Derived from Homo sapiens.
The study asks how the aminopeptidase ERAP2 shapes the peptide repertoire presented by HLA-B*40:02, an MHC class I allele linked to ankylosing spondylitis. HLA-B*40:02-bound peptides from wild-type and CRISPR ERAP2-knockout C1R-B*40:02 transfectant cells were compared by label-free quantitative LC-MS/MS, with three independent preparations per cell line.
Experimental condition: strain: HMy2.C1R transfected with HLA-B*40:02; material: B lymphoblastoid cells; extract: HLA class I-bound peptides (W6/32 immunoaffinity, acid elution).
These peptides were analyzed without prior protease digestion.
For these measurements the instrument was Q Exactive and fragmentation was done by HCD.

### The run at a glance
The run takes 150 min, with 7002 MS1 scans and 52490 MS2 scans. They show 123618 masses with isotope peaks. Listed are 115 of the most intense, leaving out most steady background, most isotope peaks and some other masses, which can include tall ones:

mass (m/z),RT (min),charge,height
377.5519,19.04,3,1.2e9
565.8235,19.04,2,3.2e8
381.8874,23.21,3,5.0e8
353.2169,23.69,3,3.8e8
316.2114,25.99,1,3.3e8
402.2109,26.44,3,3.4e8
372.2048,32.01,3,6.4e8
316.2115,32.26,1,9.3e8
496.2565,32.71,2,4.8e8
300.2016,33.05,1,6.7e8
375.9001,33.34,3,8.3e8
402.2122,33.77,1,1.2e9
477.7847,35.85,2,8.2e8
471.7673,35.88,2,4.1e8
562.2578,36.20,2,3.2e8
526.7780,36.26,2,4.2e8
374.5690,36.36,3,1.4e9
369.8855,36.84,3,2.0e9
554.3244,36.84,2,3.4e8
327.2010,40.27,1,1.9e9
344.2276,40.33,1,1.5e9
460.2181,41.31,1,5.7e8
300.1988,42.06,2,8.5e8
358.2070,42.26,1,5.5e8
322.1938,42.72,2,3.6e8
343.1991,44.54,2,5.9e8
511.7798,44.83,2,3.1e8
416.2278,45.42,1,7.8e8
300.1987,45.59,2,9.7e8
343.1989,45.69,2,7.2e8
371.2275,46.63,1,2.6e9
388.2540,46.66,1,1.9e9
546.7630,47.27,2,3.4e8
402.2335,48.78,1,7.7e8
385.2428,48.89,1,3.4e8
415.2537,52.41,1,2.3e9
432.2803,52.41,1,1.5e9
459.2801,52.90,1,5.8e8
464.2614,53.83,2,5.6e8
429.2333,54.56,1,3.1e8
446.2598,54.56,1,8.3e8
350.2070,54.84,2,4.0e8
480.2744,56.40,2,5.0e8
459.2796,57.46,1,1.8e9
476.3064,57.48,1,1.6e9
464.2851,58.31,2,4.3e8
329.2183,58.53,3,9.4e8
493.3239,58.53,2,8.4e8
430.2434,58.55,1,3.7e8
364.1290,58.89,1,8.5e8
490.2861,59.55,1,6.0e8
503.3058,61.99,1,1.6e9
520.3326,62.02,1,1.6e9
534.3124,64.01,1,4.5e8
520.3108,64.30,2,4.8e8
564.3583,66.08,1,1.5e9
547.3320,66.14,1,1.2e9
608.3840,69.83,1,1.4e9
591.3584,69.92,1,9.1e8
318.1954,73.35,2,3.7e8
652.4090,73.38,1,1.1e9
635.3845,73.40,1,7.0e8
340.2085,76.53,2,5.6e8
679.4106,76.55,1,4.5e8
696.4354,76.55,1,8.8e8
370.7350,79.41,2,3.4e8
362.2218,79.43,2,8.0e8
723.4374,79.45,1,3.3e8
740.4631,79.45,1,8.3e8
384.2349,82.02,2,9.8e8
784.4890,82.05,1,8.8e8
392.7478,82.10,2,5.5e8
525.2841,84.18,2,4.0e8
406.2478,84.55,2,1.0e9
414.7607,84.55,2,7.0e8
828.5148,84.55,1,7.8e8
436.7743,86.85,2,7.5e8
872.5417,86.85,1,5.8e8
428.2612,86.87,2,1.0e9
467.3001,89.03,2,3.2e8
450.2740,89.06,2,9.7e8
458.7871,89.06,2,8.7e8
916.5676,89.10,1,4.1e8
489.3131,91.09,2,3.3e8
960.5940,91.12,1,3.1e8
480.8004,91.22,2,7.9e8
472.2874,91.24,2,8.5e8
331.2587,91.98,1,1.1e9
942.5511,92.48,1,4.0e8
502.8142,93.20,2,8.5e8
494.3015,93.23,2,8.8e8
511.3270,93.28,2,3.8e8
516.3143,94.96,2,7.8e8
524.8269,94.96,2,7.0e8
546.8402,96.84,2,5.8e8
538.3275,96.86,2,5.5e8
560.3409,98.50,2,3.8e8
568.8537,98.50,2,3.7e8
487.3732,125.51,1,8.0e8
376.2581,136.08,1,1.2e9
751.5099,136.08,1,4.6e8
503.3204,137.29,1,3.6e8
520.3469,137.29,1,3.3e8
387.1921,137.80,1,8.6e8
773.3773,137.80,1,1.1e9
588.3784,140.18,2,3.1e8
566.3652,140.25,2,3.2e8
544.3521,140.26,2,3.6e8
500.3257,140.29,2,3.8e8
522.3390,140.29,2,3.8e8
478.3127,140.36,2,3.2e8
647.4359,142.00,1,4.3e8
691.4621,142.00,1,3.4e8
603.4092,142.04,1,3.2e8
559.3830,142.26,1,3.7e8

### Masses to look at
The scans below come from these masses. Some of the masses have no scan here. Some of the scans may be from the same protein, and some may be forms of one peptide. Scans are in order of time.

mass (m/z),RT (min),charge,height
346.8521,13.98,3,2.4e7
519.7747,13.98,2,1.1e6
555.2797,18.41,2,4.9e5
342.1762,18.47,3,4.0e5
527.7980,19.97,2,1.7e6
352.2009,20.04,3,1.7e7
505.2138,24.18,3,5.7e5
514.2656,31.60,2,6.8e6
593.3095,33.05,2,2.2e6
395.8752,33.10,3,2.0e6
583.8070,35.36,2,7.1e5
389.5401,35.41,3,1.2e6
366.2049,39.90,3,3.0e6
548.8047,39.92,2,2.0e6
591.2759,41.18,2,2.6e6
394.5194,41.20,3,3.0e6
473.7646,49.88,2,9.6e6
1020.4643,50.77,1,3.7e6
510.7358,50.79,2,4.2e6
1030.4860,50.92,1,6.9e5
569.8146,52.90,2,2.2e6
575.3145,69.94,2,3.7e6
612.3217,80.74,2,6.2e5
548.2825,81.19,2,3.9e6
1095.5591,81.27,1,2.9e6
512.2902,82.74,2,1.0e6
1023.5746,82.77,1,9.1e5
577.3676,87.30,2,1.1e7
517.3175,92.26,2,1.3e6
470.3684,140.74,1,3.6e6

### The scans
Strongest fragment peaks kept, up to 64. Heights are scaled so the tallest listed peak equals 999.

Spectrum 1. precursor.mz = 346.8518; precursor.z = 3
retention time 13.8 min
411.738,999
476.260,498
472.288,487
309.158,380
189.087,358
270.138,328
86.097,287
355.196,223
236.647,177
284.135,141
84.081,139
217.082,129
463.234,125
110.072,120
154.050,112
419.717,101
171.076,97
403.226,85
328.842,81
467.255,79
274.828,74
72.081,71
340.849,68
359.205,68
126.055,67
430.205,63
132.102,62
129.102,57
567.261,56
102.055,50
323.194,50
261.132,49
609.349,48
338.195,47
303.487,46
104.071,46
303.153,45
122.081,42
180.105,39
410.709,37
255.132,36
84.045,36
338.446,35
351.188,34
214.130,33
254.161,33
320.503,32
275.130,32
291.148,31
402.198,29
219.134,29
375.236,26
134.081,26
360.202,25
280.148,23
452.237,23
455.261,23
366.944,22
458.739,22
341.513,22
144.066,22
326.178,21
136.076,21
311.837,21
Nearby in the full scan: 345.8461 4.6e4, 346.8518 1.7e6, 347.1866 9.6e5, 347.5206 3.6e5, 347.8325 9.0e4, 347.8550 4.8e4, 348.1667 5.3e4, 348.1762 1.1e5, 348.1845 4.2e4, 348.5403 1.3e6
Best hit: SEGRHPRSL
Conf.: almost certain, 99%
From: Protein C1orf43 (C1orf43, Q9BWL3)
Peak assignments: 411.738 is y7^2+, 476.260 is y8^2+, 472.288 is y4, 189.087 is a2, 86.097 is imm L/I, 236.647 is y4^2+, 284.135 is b5^2+, 217.082 is b2, 110.072 is imm H, 403.226 is y7-NH3^2+, 467.255 is y8-H2O^2+, 274.828 is y7^3+, 340.849 is prec-H2O^3+, 430.205 is b4, 132.102 is y1, 567.261 is b5, 102.055 is imm E, 609.349 is y5, 410.709 is b7^2+, 84.045 is imm E-H2O, 351.188 is GRH internal, 214.130 is GR internal, 254.161 is PR internal, 275.130 is b5-H2O^2+, 402.198 is b7-NH3^2+, 219.134 is y2, 375.236 is y3, 455.261 is y4-NH3

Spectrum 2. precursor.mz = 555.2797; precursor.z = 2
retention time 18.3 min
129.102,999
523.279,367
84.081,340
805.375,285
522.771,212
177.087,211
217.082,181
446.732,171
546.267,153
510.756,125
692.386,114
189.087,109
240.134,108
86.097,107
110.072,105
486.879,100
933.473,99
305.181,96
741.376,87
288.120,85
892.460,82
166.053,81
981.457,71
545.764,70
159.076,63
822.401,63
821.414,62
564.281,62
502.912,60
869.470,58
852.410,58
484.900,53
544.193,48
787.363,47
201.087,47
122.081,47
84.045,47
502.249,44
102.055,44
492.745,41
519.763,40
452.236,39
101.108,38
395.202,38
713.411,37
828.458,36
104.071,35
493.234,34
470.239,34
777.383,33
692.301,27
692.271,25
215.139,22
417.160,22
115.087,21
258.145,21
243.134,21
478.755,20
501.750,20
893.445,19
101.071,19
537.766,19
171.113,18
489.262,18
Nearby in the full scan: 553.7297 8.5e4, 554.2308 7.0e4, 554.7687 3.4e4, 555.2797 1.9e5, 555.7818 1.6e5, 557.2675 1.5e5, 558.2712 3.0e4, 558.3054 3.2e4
Best hit: KEGEM(+15.99)TLKSA
Conf.: almost certain, 99%
From: Proteasome subunit alpha type-4 (PSMA4, P25789)
Peak assignments: 523.279 is prec-CH4SO^2+, 84.081 is imm K-NH3, 805.375 is b7, 177.087 is y2, 510.756 is b9^2+, 240.134 is b2-H2O, 86.097 is imm L/I, 933.473 is b8, 305.181 is y3, 741.376 is b7-CH4SO, 981.457 is y9, 159.076 is y2-H2O, 869.470 is b8-CH4SO, 852.410 is y8, 787.363 is b7-H2O, 84.045 is imm E-H2O, 102.055 is imm E, 101.108 is a1, 777.383 is y7-H2O, 258.145 is b2, 501.750 is b9-H2O^2+

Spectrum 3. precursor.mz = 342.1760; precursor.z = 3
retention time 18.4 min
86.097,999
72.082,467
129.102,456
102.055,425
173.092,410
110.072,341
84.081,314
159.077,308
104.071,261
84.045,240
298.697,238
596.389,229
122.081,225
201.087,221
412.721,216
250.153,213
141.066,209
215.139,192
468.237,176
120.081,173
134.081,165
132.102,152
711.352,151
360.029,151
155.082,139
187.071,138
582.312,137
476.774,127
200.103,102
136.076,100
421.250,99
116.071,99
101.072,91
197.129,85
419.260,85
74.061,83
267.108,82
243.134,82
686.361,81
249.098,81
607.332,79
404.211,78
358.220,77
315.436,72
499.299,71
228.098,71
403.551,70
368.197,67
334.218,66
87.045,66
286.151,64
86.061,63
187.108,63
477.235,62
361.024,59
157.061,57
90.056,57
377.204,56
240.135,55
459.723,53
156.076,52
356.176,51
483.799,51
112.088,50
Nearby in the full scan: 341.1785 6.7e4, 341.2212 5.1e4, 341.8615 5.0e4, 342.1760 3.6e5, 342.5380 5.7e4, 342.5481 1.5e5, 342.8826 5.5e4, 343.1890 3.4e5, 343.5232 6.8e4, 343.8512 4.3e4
Best hit: AELEARHQA
Conf.: almost certain, 99%
From: Pericentrin (PCNT, O95613)
Peak assignments: 86.097 is imm L/I, 102.055 is imm E, 173.092 is a2, 110.072 is imm H, 84.045 is imm E-H2O, 201.087 is b2, 412.721 is y7^2+, 468.237 is b8^2+, 711.352 is y6, 582.312 is y5, 200.103 is y2-H2O, 101.072 is imm Q, 404.211 is b7^2+, 477.235 is y8^2+, 90.056 is y1, 459.723 is b8-NH3^2+, 356.176 is y6^2+, 112.088 is imm R-NH3

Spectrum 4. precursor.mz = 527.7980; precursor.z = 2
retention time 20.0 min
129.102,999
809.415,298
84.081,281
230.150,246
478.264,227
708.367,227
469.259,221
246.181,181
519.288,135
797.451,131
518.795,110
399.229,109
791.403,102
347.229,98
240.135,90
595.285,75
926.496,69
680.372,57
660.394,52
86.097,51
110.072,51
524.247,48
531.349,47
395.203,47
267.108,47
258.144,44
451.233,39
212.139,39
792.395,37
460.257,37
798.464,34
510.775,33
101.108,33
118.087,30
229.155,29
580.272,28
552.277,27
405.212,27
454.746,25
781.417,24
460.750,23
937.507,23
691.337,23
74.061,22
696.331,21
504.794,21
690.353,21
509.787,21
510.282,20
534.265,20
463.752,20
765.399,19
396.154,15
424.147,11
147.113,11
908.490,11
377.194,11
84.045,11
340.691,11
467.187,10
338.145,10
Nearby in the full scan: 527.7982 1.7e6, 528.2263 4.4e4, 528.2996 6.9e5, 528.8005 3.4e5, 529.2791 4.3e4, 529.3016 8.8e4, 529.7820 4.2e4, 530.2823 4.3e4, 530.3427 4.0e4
Best hit: KEHEAITKV
Conf.: almost certain, 99%
From: Histone acetyltransferase KAT8 (KAT8, Q9H7Z6)
Peak assignments: 809.415 is b7, 84.081 is imm K-NH3, 230.150 is a2, 708.367 is b6, 469.259 is b8^2+, 246.181 is y2, 519.288 is prec-NH3^2+, 797.451 is y7, 518.795 is prec-H2O^2+, 399.229 is y7^2+, 791.403 is b7-H2O, 347.229 is y3, 240.135 is b2-H2O, 595.285 is b5, 926.496 is y8, 680.372 is a6, 660.394 is y6, 86.097 is imm L/I, 110.072 is imm H, 524.247 is b4, 531.349 is y5, 395.203 is b3, 267.108 is EH internal, 258.144 is b2, 451.233 is HEAI internal, 792.395 is b7-NH3, 460.257 is b8-H2O^2+, 101.108 is a1, 118.087 is y1, 229.155 is y2-NH3, 405.212 is b7^2+, 454.746 is y8-H2O^2+, 781.417 is a7, 460.750 is b8-NH3^2+, 937.507 is b8, 691.337 is b6-NH3, 74.061 is imm T, 690.353 is b6-H2O, 463.752 is y8^2+, 396.154 is EHE internal, 908.490 is y8-H2O, 377.194 is b3-H2O, 84.045 is imm E-H2O, 467.187 is EHEA internal, 338.145 is HEA internal

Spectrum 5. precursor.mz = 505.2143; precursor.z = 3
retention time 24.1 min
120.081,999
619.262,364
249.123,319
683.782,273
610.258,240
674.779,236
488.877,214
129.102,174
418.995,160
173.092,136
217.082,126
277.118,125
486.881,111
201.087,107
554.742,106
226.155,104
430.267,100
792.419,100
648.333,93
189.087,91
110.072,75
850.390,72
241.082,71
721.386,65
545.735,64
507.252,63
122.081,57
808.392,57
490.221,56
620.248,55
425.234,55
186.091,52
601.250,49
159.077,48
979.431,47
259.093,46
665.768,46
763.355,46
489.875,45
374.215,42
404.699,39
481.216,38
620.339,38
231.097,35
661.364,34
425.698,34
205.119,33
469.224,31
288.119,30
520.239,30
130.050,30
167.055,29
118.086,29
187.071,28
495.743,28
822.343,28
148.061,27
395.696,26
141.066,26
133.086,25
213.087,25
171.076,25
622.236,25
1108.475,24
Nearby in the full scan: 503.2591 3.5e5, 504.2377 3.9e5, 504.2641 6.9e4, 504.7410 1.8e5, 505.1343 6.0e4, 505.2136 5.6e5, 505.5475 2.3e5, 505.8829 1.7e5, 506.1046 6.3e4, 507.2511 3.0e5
Best hit: FEEEESDKRESE
Conf.: almost certain, 99%
From: Methylcrotonoyl-CoA carboxylase subunit alpha, mitochondrial (MCCC1, Q96RQ3)
Peak assignments: 120.081 is imm F, 619.262 is y10^2+, 249.123 is a2, 683.782 is b11^2+, 610.258 is y10-H2O^2+, 674.779 is b11-H2O^2+, 217.082 is y2-H2O, 277.118 is b2, 554.742 is y9^2+, 648.333 is y5, 850.390 is y7, 241.082 is EE-H2O internal, 545.735 is y9-H2O^2+, 490.221 is y8^2+, 979.431 is y8, 259.093 is EE internal, 763.355 is y6, 481.216 is y8-H2O^2+, 231.097 is EE-CO internal, 425.698 is y7^2+, 520.239 is y4, 130.050 is y1-H2O, 148.061 is y1, 1108.475 is y9

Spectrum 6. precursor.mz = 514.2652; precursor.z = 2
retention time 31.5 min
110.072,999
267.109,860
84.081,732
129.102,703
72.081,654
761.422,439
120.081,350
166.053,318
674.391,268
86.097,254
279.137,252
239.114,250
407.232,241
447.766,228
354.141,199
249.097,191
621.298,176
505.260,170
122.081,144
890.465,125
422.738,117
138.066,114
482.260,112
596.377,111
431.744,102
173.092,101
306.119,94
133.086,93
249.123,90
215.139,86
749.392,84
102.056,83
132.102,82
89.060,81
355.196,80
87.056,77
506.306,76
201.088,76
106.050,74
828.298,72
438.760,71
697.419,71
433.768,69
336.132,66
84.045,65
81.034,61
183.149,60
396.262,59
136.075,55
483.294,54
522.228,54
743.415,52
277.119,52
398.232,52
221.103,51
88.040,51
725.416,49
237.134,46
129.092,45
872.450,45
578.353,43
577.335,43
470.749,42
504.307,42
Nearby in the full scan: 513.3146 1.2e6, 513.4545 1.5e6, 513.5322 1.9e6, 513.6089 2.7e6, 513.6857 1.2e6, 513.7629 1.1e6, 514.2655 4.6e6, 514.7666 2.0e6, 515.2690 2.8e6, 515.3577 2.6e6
Best hit: HESPAVKLM(+15.99)
Conf.: almost certain, 99%
From: Cell division cycle 7-related protein kinase (CDC7, O00311)
Peak assignments: 110.072 is imm H, 267.109 is b2, 84.081 is imm K-NH3, 72.081 is imm V, 761.422 is y7, 166.053 is y1, 674.391 is y6, 86.097 is imm L/I, 279.137 is y2, 239.114 is a2, 407.232 is y3, 354.141 is b3, 249.097 is b2-H2O, 621.298 is b6, 505.260 is prec-H2O^2+, 890.465 is y8, 422.738 is b8-H2O^2+, 431.744 is b8^2+, 215.139 is y2-CH4SO, 749.392 is b7, 102.056 is imm E, 355.196 is SPAV internal, 697.419 is y7-CH4SO, 336.132 is b3-H2O, 84.045 is imm E-H2O, 396.262 is PAVK internal, 522.228 is b5, 743.415 is y7-H2O, 872.450 is y8-H2O, 577.335 is y5

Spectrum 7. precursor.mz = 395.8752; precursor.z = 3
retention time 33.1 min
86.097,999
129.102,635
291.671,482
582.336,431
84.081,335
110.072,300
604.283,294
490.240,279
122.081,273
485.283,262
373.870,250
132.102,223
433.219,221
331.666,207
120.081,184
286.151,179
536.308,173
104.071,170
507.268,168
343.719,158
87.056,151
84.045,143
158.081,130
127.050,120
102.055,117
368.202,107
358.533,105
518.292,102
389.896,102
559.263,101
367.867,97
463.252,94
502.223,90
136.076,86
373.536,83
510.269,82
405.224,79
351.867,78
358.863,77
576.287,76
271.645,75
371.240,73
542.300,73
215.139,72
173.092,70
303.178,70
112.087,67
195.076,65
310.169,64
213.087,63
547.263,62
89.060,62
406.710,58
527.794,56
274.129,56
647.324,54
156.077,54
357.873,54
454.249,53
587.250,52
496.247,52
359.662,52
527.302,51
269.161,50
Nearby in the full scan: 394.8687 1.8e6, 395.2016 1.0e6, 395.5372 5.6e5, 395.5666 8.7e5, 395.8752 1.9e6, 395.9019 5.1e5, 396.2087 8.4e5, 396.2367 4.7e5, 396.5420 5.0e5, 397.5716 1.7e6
Best hit: REFGNPNRPV
Conf.: almost certain, 99%
From: 18S rRNA aminocarboxypropyltransferase (TSR3, Q9UJK0)
Peak assignments: 291.671 is y5^2+, 582.336 is y5, 604.283 is b5, 490.240 is b4, 485.283 is y4, 433.219 is b3, 120.081 is imm F, 286.151 is b2, 87.056 is imm N, 84.045 is imm E-H2O, 102.055 is imm E, 368.202 is PNR internal, 405.224 is a3, 576.287 is a5, 371.240 is y3, 215.139 is y2, 112.087 is imm R-NH3

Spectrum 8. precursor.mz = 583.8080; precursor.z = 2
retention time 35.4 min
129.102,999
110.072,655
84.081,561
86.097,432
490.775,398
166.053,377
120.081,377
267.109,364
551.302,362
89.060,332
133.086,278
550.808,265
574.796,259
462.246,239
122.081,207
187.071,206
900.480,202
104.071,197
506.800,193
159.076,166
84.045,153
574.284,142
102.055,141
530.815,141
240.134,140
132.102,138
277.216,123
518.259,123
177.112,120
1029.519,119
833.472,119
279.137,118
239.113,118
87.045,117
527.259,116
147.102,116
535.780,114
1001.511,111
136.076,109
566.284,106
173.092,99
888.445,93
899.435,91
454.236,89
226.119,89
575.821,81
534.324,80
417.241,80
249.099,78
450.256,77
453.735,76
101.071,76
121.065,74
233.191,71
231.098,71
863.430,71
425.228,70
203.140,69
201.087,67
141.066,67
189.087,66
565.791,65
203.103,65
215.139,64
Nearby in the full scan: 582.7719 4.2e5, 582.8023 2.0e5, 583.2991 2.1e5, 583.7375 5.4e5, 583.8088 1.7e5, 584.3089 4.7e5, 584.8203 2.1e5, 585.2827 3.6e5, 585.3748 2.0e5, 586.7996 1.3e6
Best hit: GEFGSEKKTAL
Conf.: highly likely, 95%
From: Pericentrin (PCNT, O95613)
Peak assignments: 84.081 is imm K-NH3, 86.097 is imm L/I, 490.775 is y9^2+, 120.081 is imm F, 574.796 is prec-H2O^2+, 187.071 is b2, 159.076 is a2, 84.045 is imm E-H2O, 102.055 is imm E, 132.102 is y1, 518.259 is b10^2+, 833.472 is y8, 417.241 is y8^2+, 863.430 is b8, 203.140 is y2

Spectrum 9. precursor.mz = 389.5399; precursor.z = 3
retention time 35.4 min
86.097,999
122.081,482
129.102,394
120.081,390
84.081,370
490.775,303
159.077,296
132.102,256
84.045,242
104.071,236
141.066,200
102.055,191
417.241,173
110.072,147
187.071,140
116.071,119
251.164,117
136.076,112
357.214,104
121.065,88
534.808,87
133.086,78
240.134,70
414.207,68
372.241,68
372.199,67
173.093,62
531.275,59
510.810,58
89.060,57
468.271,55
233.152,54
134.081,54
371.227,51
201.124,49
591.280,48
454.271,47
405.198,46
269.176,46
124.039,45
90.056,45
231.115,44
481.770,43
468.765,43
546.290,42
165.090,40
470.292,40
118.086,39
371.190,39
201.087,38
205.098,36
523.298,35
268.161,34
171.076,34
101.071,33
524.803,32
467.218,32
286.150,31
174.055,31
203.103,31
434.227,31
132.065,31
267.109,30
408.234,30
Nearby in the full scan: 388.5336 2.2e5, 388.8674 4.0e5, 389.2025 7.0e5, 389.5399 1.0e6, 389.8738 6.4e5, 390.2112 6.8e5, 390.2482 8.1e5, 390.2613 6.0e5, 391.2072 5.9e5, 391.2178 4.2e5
Same neutral mass as scan 8, in a different charge state and at about the same time. Recurring here: that scan's b2, y1, y8^2+ and y9^2+.
Best hit: GEFGSEKKTAL
Conf.: highly likely, 85%
From: Pericentrin (PCNT, O95613)
Peak assignments: 86.097 is imm L/I, 120.081 is imm F, 84.081 is imm K-NH3, 490.775 is y9^2+, 159.077 is a2, 132.102 is y1, 84.045 is imm E-H2O, 102.055 is imm E, 417.241 is y8^2+, 187.071 is b2, 481.770 is y9-H2O^2+, 546.290 is y10-H2O^2+, 408.234 is y8-H2O^2+

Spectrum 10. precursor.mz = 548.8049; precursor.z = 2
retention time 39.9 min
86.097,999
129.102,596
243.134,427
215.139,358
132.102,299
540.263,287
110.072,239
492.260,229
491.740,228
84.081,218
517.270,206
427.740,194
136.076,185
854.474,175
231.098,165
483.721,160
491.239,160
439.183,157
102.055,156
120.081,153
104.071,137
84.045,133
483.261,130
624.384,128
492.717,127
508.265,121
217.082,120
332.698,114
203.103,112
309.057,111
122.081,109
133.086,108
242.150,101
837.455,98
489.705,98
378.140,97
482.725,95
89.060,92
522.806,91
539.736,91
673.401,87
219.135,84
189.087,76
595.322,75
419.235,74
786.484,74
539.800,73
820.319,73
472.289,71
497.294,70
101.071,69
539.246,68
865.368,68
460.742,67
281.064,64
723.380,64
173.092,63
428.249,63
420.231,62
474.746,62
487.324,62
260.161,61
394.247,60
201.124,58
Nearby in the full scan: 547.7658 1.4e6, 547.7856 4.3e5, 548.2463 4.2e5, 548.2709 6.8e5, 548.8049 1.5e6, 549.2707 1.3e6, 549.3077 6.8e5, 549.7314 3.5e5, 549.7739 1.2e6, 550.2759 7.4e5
Best hit: LETEHKVQL
Conf.: almost certain, 99%
From: Pericentrin (PCNT, O95613)
Peak assignments: 86.097 is imm L/I, 243.134 is b2, 215.139 is a2, 132.102 is y1, 110.072 is imm H, 492.260 is y8^2+, 84.081 is imm K-NH3, 427.740 is y7^2+, 854.474 is y7, 102.055 is imm E, 84.045 is imm E-H2O, 483.261 is b8^2+, 624.384 is y5, 242.150 is y2-H2O, 837.455 is b7, 539.800 is prec-H2O^2+, 101.071 is imm Q, 474.746 is b8-NH3^2+, 487.324 is y4, 260.161 is y2

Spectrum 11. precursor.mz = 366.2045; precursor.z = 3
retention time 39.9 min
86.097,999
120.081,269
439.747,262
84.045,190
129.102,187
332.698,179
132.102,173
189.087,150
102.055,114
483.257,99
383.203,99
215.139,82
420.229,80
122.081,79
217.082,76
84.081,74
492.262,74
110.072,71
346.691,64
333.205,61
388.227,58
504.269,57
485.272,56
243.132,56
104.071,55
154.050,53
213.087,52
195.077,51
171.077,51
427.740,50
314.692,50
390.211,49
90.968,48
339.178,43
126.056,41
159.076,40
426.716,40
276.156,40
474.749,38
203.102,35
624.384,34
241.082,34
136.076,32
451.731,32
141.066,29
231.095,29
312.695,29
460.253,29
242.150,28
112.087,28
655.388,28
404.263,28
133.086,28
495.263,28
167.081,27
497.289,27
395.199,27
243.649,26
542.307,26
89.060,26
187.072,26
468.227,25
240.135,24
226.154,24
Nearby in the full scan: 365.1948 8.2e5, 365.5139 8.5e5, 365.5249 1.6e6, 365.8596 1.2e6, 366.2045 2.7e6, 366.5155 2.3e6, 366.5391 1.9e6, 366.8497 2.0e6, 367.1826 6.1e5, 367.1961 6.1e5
The same neutral mass as scan 10, at another charge and at about the same time. Recurring here: scan 10's b2, b8^2+, y1, y5, y7^2+ and y8^2+.
Best hit: LETEHKVQL
Conf.: highly likely, 95%
From: Pericentrin (PCNT, O95613)
Peak assignments: 86.097 is imm L/I, 84.045 is imm E-H2O, 132.102 is y1, 102.055 is imm E, 483.257 is b8^2+, 215.139 is a2, 84.081 is imm K-NH3, 492.262 is y8^2+, 110.072 is imm H, 243.132 is b2, 427.740 is y7^2+, 474.749 is b8-NH3^2+, 624.384 is y5, 312.695 is y5^2+, 242.150 is y2-H2O

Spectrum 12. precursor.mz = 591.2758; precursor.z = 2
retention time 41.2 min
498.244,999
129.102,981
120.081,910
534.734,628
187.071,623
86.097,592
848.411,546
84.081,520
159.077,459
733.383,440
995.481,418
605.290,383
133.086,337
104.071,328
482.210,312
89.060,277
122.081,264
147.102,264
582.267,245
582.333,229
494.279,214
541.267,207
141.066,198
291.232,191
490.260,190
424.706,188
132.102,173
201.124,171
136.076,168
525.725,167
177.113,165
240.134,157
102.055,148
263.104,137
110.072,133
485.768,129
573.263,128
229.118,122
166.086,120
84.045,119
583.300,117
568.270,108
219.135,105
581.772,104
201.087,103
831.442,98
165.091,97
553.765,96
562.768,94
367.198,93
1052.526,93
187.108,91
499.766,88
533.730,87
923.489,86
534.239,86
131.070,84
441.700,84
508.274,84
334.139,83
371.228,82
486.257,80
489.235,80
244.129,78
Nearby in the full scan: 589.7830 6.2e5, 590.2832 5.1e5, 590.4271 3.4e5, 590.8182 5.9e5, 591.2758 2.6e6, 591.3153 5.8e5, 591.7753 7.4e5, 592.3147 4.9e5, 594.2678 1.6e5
Best hit: GEFDKDRDSI
Conf.: almost certain, 99%
From: Ubiquitin carboxyl-terminal hydrolase 33 (USP33, Q8TEY7)
Peak assignments: 498.244 is y8^2+, 120.081 is imm F, 187.071 is b2, 86.097 is imm L/I, 848.411 is y7, 84.081 is imm K-NH3, 159.077 is a2, 733.383 is y6, 995.481 is y8, 605.290 is y5, 482.210 is b8^2+, 582.267 is prec-H2O^2+, 490.260 is y4, 424.706 is b7^2+, 132.102 is y1, 201.124 is y2-H2O, 525.725 is b9^2+, 102.055 is imm E, 263.104 is FD internal, 84.045 is imm E-H2O, 219.135 is y2, 553.765 is y9-H2O^2+, 562.768 is y9^2+, 367.198 is y6^2+, 334.139 is b3, 489.235 is y8-H2O^2+, 244.129 is DK internal

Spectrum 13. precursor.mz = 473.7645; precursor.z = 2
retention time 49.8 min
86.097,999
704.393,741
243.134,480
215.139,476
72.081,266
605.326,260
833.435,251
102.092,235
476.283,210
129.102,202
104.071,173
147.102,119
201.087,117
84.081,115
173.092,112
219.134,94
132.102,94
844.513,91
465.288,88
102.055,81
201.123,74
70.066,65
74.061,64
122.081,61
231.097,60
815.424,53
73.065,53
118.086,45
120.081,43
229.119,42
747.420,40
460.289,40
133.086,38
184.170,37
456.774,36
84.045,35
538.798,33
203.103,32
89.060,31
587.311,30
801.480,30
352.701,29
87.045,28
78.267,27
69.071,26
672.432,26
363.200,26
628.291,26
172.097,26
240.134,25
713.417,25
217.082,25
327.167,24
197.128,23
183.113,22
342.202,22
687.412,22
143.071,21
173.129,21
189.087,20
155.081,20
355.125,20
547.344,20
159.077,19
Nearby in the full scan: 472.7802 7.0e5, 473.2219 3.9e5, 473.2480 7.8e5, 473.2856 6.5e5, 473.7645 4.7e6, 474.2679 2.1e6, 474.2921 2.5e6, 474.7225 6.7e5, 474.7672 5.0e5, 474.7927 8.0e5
Best hit: IEVETRSL
Conf.: almost certain, 99%
From: Ubiquitin carboxyl-terminal hydrolase 33 (USP33, Q8TEY7)
Peak assignments: 86.097 is imm L/I, 704.393 is y6, 243.134 is b2, 215.139 is a2, 72.081 is imm V, 605.326 is y5, 833.435 is y7, 476.283 is y4, 219.134 is y2, 132.102 is y1, 102.055 is imm E, 201.123 is y2-H2O, 74.061 is imm T, 231.097 is ET internal, 815.424 is b7, 229.119 is EV internal, 84.045 is imm E-H2O, 203.103 is ET-CO internal, 587.311 is y5-H2O, 352.701 is y6^2+, 342.202 is b3

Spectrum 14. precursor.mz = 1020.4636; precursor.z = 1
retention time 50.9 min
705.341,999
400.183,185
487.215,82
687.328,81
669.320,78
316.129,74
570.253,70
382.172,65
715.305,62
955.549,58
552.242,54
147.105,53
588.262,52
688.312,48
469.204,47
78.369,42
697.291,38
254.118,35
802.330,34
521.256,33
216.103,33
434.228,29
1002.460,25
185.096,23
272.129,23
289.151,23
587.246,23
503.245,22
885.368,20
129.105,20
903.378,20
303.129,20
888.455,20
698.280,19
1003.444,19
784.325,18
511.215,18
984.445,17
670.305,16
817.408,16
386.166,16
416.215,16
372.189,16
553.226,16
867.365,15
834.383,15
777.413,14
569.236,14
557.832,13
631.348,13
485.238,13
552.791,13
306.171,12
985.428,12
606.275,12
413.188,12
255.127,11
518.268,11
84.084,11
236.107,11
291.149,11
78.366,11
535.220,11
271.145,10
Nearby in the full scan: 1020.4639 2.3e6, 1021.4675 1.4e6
Best hit: WEPSSQSTV
Conf.: almost certain, 99%
From: HLA class I histocompatibility antigen, B alpha chain (HLA-B, P01889)
Peak assignments: 705.341 is y7, 400.183 is PSSQ internal, 487.215 is PSSQS internal, 687.328 is y7-H2O, 316.129 is b2, 715.305 is b6, 588.262 is PSSQST internal, 688.312 is y7-NH3, 697.291 is b6-H2O, 802.330 is b7, 521.256 is y5, 434.228 is y4, 1002.460 is prec-H2O, 587.246 is b5, 503.245 is y5-H2O, 885.368 is b8-H2O, 903.378 is b8, 303.129 is SSQ internal, 698.280 is b6-NH3, 1003.444 is prec-NH3, 784.325 is b7-H2O, 416.215 is y4-H2O, 834.383 is y8, 569.236 is b5-H2O

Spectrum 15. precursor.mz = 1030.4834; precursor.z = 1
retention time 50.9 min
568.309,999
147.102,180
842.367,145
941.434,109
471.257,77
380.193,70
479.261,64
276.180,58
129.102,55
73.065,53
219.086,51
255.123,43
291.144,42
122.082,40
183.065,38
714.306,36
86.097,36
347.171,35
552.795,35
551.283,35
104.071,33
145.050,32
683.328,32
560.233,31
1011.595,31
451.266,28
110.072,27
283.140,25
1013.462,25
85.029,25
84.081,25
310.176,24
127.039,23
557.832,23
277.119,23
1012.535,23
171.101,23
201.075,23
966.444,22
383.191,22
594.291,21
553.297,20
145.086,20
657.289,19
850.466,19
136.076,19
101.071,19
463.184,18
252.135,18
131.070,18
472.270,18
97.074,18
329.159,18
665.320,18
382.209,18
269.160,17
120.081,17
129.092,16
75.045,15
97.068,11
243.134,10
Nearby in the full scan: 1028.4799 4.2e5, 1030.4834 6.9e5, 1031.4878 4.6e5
Best hit: FEADPPGQVA
Conf.: almost certain, 99%
From: 5-hydroxymethyl-dUMP N-hydrolase (DNPH1, O43598)
Peak assignments: 568.309 is y6, 842.367 is b8, 941.434 is b9, 471.257 is y5, 380.193 is PPGQ internal, 479.261 is PPGQV internal, 714.306 is b7, 551.283 is y6-NH3, 683.328 is y7, 560.233 is b5, 283.140 is PGQ internal, 1013.462 is prec-NH3, 277.119 is b2, 657.289 is b6, 101.071 is imm Q, 463.184 is b4, 252.135 is PPG internal, 665.320 is y7-H2O, 382.209 is PGQV internal, 120.081 is imm F

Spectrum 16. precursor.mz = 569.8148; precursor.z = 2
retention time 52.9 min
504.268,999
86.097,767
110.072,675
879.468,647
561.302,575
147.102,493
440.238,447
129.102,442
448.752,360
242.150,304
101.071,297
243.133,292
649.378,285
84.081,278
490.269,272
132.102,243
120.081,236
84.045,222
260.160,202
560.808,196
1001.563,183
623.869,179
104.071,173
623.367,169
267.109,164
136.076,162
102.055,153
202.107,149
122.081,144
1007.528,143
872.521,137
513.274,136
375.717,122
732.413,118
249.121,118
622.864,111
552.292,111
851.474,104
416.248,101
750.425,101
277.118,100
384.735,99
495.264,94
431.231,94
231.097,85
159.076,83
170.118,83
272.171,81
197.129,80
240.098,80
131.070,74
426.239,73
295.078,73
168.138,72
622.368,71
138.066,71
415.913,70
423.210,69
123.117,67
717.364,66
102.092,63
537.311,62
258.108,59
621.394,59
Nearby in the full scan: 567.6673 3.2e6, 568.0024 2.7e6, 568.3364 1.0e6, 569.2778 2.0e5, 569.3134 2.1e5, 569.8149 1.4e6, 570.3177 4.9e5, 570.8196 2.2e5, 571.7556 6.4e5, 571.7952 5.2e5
Best hit: HERLLTEQL
Conf.: almost certain, 99%
From: Pericentrin (PCNT, O95613)
Peak assignments: 504.268 is b8^2+, 86.097 is imm L/I, 110.072 is imm H, 879.468 is b7, 561.302 is prec-NH3^2+, 440.238 is b7^2+, 242.150 is y2-H2O, 101.071 is imm Q, 243.133 is y2-NH3, 649.378 is b5, 132.102 is y1, 84.045 is imm E-H2O, 260.160 is y2, 560.808 is prec-H2O^2+, 1001.563 is y8, 267.109 is b2, 102.055 is imm E, 1007.528 is b8, 872.521 is y7, 375.717 is b6^2+, 732.413 is b6-H2O, 851.474 is a7, 750.425 is b6, 495.264 is b8-H2O^2+, 431.231 is b7-H2O^2+, 231.097 is TE internal, 240.098 is EQ-H2O internal, 423.210 is b3, 258.108 is EQ internal

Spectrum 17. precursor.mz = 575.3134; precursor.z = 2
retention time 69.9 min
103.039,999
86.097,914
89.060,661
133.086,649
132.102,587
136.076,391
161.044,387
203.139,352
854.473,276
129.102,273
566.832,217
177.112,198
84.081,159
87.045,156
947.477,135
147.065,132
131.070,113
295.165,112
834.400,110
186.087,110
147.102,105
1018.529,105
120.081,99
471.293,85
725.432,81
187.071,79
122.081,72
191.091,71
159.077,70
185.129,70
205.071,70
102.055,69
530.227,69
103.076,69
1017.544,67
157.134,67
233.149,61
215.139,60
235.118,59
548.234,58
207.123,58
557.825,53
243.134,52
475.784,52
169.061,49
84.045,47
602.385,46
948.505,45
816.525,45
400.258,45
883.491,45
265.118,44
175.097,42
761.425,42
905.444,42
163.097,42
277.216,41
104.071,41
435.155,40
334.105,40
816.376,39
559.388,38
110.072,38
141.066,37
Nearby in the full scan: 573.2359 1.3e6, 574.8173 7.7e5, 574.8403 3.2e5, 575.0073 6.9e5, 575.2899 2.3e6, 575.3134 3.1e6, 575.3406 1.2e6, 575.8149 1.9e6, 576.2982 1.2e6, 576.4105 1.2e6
Best hit: GEM(+15.99)TLKSALAL
Conf.: almost certain, 99%
From: Proteasome subunit alpha type-4 (PSMA4, P25789)
Peak assignments: 86.097 is imm L/I, 132.102 is y1, 203.139 is y2, 84.081 is imm K-NH3, 947.477 is b9, 834.400 is b8, 1018.529 is b10, 187.071 is b2, 159.077 is a2, 185.129 is y2-H2O, 102.055 is imm E, 530.227 is b5-H2O, 548.234 is b5, 169.061 is b2-H2O, 84.045 is imm E-H2O, 602.385 is y6, 816.525 is y8, 400.258 is LKSA internal, 883.491 is b9-CH4SO, 435.155 is b4, 334.105 is b3, 816.376 is b8-H2O

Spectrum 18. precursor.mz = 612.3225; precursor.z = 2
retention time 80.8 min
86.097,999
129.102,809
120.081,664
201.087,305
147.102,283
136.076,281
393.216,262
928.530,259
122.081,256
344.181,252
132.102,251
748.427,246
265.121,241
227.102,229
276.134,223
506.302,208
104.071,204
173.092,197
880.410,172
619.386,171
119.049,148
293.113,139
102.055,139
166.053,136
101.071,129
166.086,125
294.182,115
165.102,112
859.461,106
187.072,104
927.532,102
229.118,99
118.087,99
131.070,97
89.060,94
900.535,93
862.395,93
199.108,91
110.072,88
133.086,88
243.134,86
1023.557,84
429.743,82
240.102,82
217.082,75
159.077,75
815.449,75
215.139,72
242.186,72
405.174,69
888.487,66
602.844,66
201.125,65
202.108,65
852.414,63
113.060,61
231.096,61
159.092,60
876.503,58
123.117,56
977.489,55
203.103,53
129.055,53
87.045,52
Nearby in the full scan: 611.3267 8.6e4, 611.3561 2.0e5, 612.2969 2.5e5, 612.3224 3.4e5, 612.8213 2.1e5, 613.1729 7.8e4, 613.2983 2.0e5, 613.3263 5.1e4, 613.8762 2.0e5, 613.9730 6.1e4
Best hit: AEFQELLKVM(+15.99)
Conf.: almost certain, 99%
From: Protein MIX23 (MIX23, Q4VC31)
Peak assignments: 86.097 is imm L/I, 120.081 is imm F, 201.087 is b2, 393.216 is y3, 748.427 is y6, 265.121 is y2, 506.302 is y4, 173.092 is a2, 619.386 is y5, 102.055 is imm E, 166.053 is y1, 101.071 is imm Q, 859.461 is y7-NH3, 1023.557 is y8, 429.743 is y7-H2O^2+, 405.174 is EFQ internal, 201.125 is y2-CH4SO

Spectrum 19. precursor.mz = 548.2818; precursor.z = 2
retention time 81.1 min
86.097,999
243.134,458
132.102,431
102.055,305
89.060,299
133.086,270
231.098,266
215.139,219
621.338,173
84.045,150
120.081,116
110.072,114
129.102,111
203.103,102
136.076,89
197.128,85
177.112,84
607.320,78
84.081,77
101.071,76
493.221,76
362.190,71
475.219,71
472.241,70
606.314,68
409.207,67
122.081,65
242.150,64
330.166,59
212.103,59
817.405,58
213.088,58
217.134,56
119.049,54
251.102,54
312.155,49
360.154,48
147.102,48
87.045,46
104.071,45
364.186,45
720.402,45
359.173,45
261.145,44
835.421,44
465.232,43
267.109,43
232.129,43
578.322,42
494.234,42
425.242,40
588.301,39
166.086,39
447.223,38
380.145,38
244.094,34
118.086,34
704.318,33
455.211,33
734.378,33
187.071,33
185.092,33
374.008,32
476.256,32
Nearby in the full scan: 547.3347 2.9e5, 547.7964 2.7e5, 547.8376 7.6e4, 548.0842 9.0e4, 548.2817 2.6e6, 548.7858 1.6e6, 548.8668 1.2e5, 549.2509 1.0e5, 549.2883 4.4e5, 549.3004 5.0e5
Best hit: LESYLQTEL
Conf.: almost certain, 99%
From: Centromere/kinetochore protein zw10 homolog (ZW10, O43264)
Peak assignments: 86.097 is imm L/I, 243.134 is b2, 132.102 is y1, 102.055 is imm E, 231.098 is TE internal, 215.139 is a2, 84.045 is imm E-H2O, 203.103 is TE-CO internal, 136.076 is imm Y, 101.071 is imm Q, 362.190 is y3, 475.219 is b4-H2O, 472.241 is y4-H2O, 606.314 is b5, 242.150 is LQ internal, 330.166 is b3, 817.405 is b7-H2O, 213.088 is TE-H2O internal, 251.102 is SY internal, 312.155 is b3-H2O, 364.186 is SYL internal, 261.145 is y2, 835.421 is b7, 578.322 is a5, 588.301 is b5-H2O, 380.145 is ESY internal, 734.378 is b6

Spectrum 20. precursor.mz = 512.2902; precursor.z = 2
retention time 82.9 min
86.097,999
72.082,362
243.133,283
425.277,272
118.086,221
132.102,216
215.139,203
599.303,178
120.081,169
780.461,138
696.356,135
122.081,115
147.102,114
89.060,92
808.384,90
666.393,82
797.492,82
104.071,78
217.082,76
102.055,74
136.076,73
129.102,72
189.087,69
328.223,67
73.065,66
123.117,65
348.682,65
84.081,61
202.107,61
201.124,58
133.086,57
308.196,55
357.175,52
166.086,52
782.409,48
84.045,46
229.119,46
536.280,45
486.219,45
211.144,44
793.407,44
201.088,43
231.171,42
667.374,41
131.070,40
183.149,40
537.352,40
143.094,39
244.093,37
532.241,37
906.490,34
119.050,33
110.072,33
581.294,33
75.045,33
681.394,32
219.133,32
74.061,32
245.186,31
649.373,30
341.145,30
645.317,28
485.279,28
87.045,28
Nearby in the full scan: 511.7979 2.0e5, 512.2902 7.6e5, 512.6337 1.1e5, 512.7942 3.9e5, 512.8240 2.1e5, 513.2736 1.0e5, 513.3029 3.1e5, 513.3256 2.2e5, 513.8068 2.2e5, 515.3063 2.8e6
Best hit: IELNEPPLV
Conf.: almost certain, 99%
From: Proteasome subunit beta type-6 (PSMB6, P28072)
Peak assignments: 86.097 is imm L/I, 72.082 is imm V, 243.133 is b2, 425.277 is y4, 118.086 is y1, 215.139 is a2, 599.303 is b5, 696.356 is b6, 102.055 is imm E, 328.223 is y3, 308.196 is PPL internal, 357.175 is ELN internal, 84.045 is imm E-H2O, 486.219 is ELNE internal, 211.144 is PL internal, 793.407 is b7, 231.171 is y2, 183.149 is PL-CO internal, 244.093 is NE internal, 906.490 is b8, 581.294 is b5-H2O, 341.145 is NEP internal

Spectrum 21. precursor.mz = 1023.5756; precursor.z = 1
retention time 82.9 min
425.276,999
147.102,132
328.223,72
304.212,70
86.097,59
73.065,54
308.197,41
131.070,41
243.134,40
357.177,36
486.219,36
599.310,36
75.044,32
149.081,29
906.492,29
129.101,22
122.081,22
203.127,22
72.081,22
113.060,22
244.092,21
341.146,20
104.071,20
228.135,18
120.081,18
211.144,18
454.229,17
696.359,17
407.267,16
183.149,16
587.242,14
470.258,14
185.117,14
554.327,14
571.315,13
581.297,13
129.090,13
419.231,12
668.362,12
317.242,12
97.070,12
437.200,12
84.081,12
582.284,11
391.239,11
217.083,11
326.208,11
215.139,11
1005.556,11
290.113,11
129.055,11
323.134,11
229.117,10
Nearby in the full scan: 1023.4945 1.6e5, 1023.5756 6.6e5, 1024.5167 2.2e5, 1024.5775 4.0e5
The same neutral mass as scan 20, at another charge and at about the same time. Shared peaks include scan 20's b2, b5, b6, b8, y3 and y4.
Best hit: IELNEPPLV
Conf.: almost certain, 99%
From: Proteasome subunit beta type-6 (PSMB6, P28072)
Peak assignments: 425.276 is y4, 328.223 is y3, 86.097 is imm L/I, 308.197 is PPL internal, 243.134 is b2, 357.177 is ELN internal, 486.219 is ELNE internal, 599.310 is b5, 906.492 is b8, 72.081 is imm V, 244.092 is NE internal, 341.146 is NEP internal, 228.135 is LN internal, 211.144 is PL internal, 454.229 is LNEP internal, 696.359 is b6, 407.267 is y4-H2O, 183.149 is PL-CO internal, 470.258 is b4, 581.297 is b5-H2O, 668.362 is y6, 215.139 is a2, 1005.556 is prec-H2O, 323.134 is NEP-H2O internal

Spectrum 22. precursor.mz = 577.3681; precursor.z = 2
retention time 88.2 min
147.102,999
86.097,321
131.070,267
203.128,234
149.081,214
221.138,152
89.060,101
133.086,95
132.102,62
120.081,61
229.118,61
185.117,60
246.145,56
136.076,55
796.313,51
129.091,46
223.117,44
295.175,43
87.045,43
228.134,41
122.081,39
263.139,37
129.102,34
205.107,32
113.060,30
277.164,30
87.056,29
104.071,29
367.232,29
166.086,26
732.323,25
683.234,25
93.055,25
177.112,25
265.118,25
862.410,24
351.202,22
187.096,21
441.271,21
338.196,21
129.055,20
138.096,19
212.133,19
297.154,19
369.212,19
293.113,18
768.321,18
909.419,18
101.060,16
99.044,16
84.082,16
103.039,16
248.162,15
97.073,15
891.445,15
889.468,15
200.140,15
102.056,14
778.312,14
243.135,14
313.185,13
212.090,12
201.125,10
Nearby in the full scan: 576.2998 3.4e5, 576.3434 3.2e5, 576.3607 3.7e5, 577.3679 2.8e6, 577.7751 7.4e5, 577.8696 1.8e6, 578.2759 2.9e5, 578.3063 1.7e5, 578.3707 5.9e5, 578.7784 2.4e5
Best hit: no confident match

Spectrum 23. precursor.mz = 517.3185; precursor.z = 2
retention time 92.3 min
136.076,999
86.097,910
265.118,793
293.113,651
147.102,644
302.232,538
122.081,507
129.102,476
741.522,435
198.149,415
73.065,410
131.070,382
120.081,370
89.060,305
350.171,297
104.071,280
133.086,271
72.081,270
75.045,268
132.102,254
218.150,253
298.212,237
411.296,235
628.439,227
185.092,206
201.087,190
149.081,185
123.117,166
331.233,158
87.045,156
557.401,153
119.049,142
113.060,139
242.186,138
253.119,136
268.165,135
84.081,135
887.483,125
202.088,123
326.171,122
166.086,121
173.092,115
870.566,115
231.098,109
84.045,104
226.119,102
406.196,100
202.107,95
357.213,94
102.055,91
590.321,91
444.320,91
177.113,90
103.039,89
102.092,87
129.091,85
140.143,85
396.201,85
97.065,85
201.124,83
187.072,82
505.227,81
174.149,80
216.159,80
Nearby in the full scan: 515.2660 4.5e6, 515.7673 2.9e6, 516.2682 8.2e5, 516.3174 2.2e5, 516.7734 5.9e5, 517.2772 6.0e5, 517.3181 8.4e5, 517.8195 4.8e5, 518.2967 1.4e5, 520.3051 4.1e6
Best hit: YELALILKA
Conf.: almost certain, 99%
From: Small ribosomal subunit protein bS6m (MRPS6, P82932)
Peak assignments: 136.076 is imm Y, 86.097 is imm L/I, 265.118 is a2, 293.113 is b2, 741.522 is y7, 218.150 is y2, 298.212 is LAL internal, 411.296 is LALI internal, 628.439 is y6, 331.233 is y3, 557.401 is y5, 84.081 is imm K-NH3, 870.566 is y8, 84.045 is imm E-H2O, 406.196 is b3, 102.055 is imm E, 590.321 is b5, 444.320 is y4, 201.124 is y2-NH3

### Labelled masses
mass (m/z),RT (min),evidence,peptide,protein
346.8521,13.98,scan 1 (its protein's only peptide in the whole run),SEGRHPRSL,C1orf43 (rests on one peptide)
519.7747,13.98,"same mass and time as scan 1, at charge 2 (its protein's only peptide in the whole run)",SEGRHPRSL,C1orf43 (rests on one peptide)
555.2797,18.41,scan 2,KEGEM(+15.99)TLKSA,PSMA4
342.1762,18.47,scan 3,AELEARHQA,PCNT
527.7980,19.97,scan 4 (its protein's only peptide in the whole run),KEHEAITKV,KAT8 (rests on one peptide)
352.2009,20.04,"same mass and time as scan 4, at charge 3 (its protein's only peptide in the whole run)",KEHEAITKV,KAT8 (rests on one peptide)
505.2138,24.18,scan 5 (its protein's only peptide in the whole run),FEEEESDKRESE,MCCC1 (rests on one peptide)
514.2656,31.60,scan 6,HESPAVKLM(+15.99),CDC7
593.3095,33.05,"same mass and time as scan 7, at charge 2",REFGNPNRPV,TSR3
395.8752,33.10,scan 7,REFGNPNRPV,TSR3
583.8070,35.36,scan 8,GEFGSEKKTAL,PCNT
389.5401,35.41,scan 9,GEFGSEKKTAL,PCNT
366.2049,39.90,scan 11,LETEHKVQL,PCNT
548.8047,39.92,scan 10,LETEHKVQL,PCNT
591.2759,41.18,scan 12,GEFDKDRDSI,USP33
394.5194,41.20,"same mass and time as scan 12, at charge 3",GEFDKDRDSI,USP33
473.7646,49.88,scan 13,IEVETRSL,USP33
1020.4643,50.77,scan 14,WEPSSQSTV,HLA-B
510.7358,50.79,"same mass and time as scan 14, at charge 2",WEPSSQSTV,HLA-B
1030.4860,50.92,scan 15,FEADPPGQVA,DNPH1
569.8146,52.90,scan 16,HERLLTEQL,PCNT
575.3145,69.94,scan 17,GEM(+15.99)TLKSALAL,PSMA4
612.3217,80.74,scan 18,AEFQELLKVM(+15.99),MIX23
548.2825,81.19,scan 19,LESYLQTEL,ZW10
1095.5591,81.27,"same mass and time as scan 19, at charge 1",LESYLQTEL,ZW10
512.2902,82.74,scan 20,IELNEPPLV,PSMB6
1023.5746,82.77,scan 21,IELNEPPLV,PSMB6
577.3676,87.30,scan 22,unlabelled,-
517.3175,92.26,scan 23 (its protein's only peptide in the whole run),YELALILKA,MRPS6 (rests on one peptide)
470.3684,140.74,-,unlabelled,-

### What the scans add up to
- Scans 2 and 17: 2 peptides of Proteasome subunit alpha type-4 (PSMA4, P25789). These scans cover residues 180-192 of its 261 residues.
- Scans 3, 8, 9, 10, 11 and 16: 4 peptides of Pericentrin (PCNT, O95613). These scans cover residues 673-681, 917-925, 1056-1066 and 2763-2771 of its 3336 residues.
- Scans 12 and 13: 2 peptides of Ubiquitin carboxyl-terminal hydrolase 33 (USP33, Q8TEY7). These scans cover residues 379-388 and 935-942 of its 942 residues.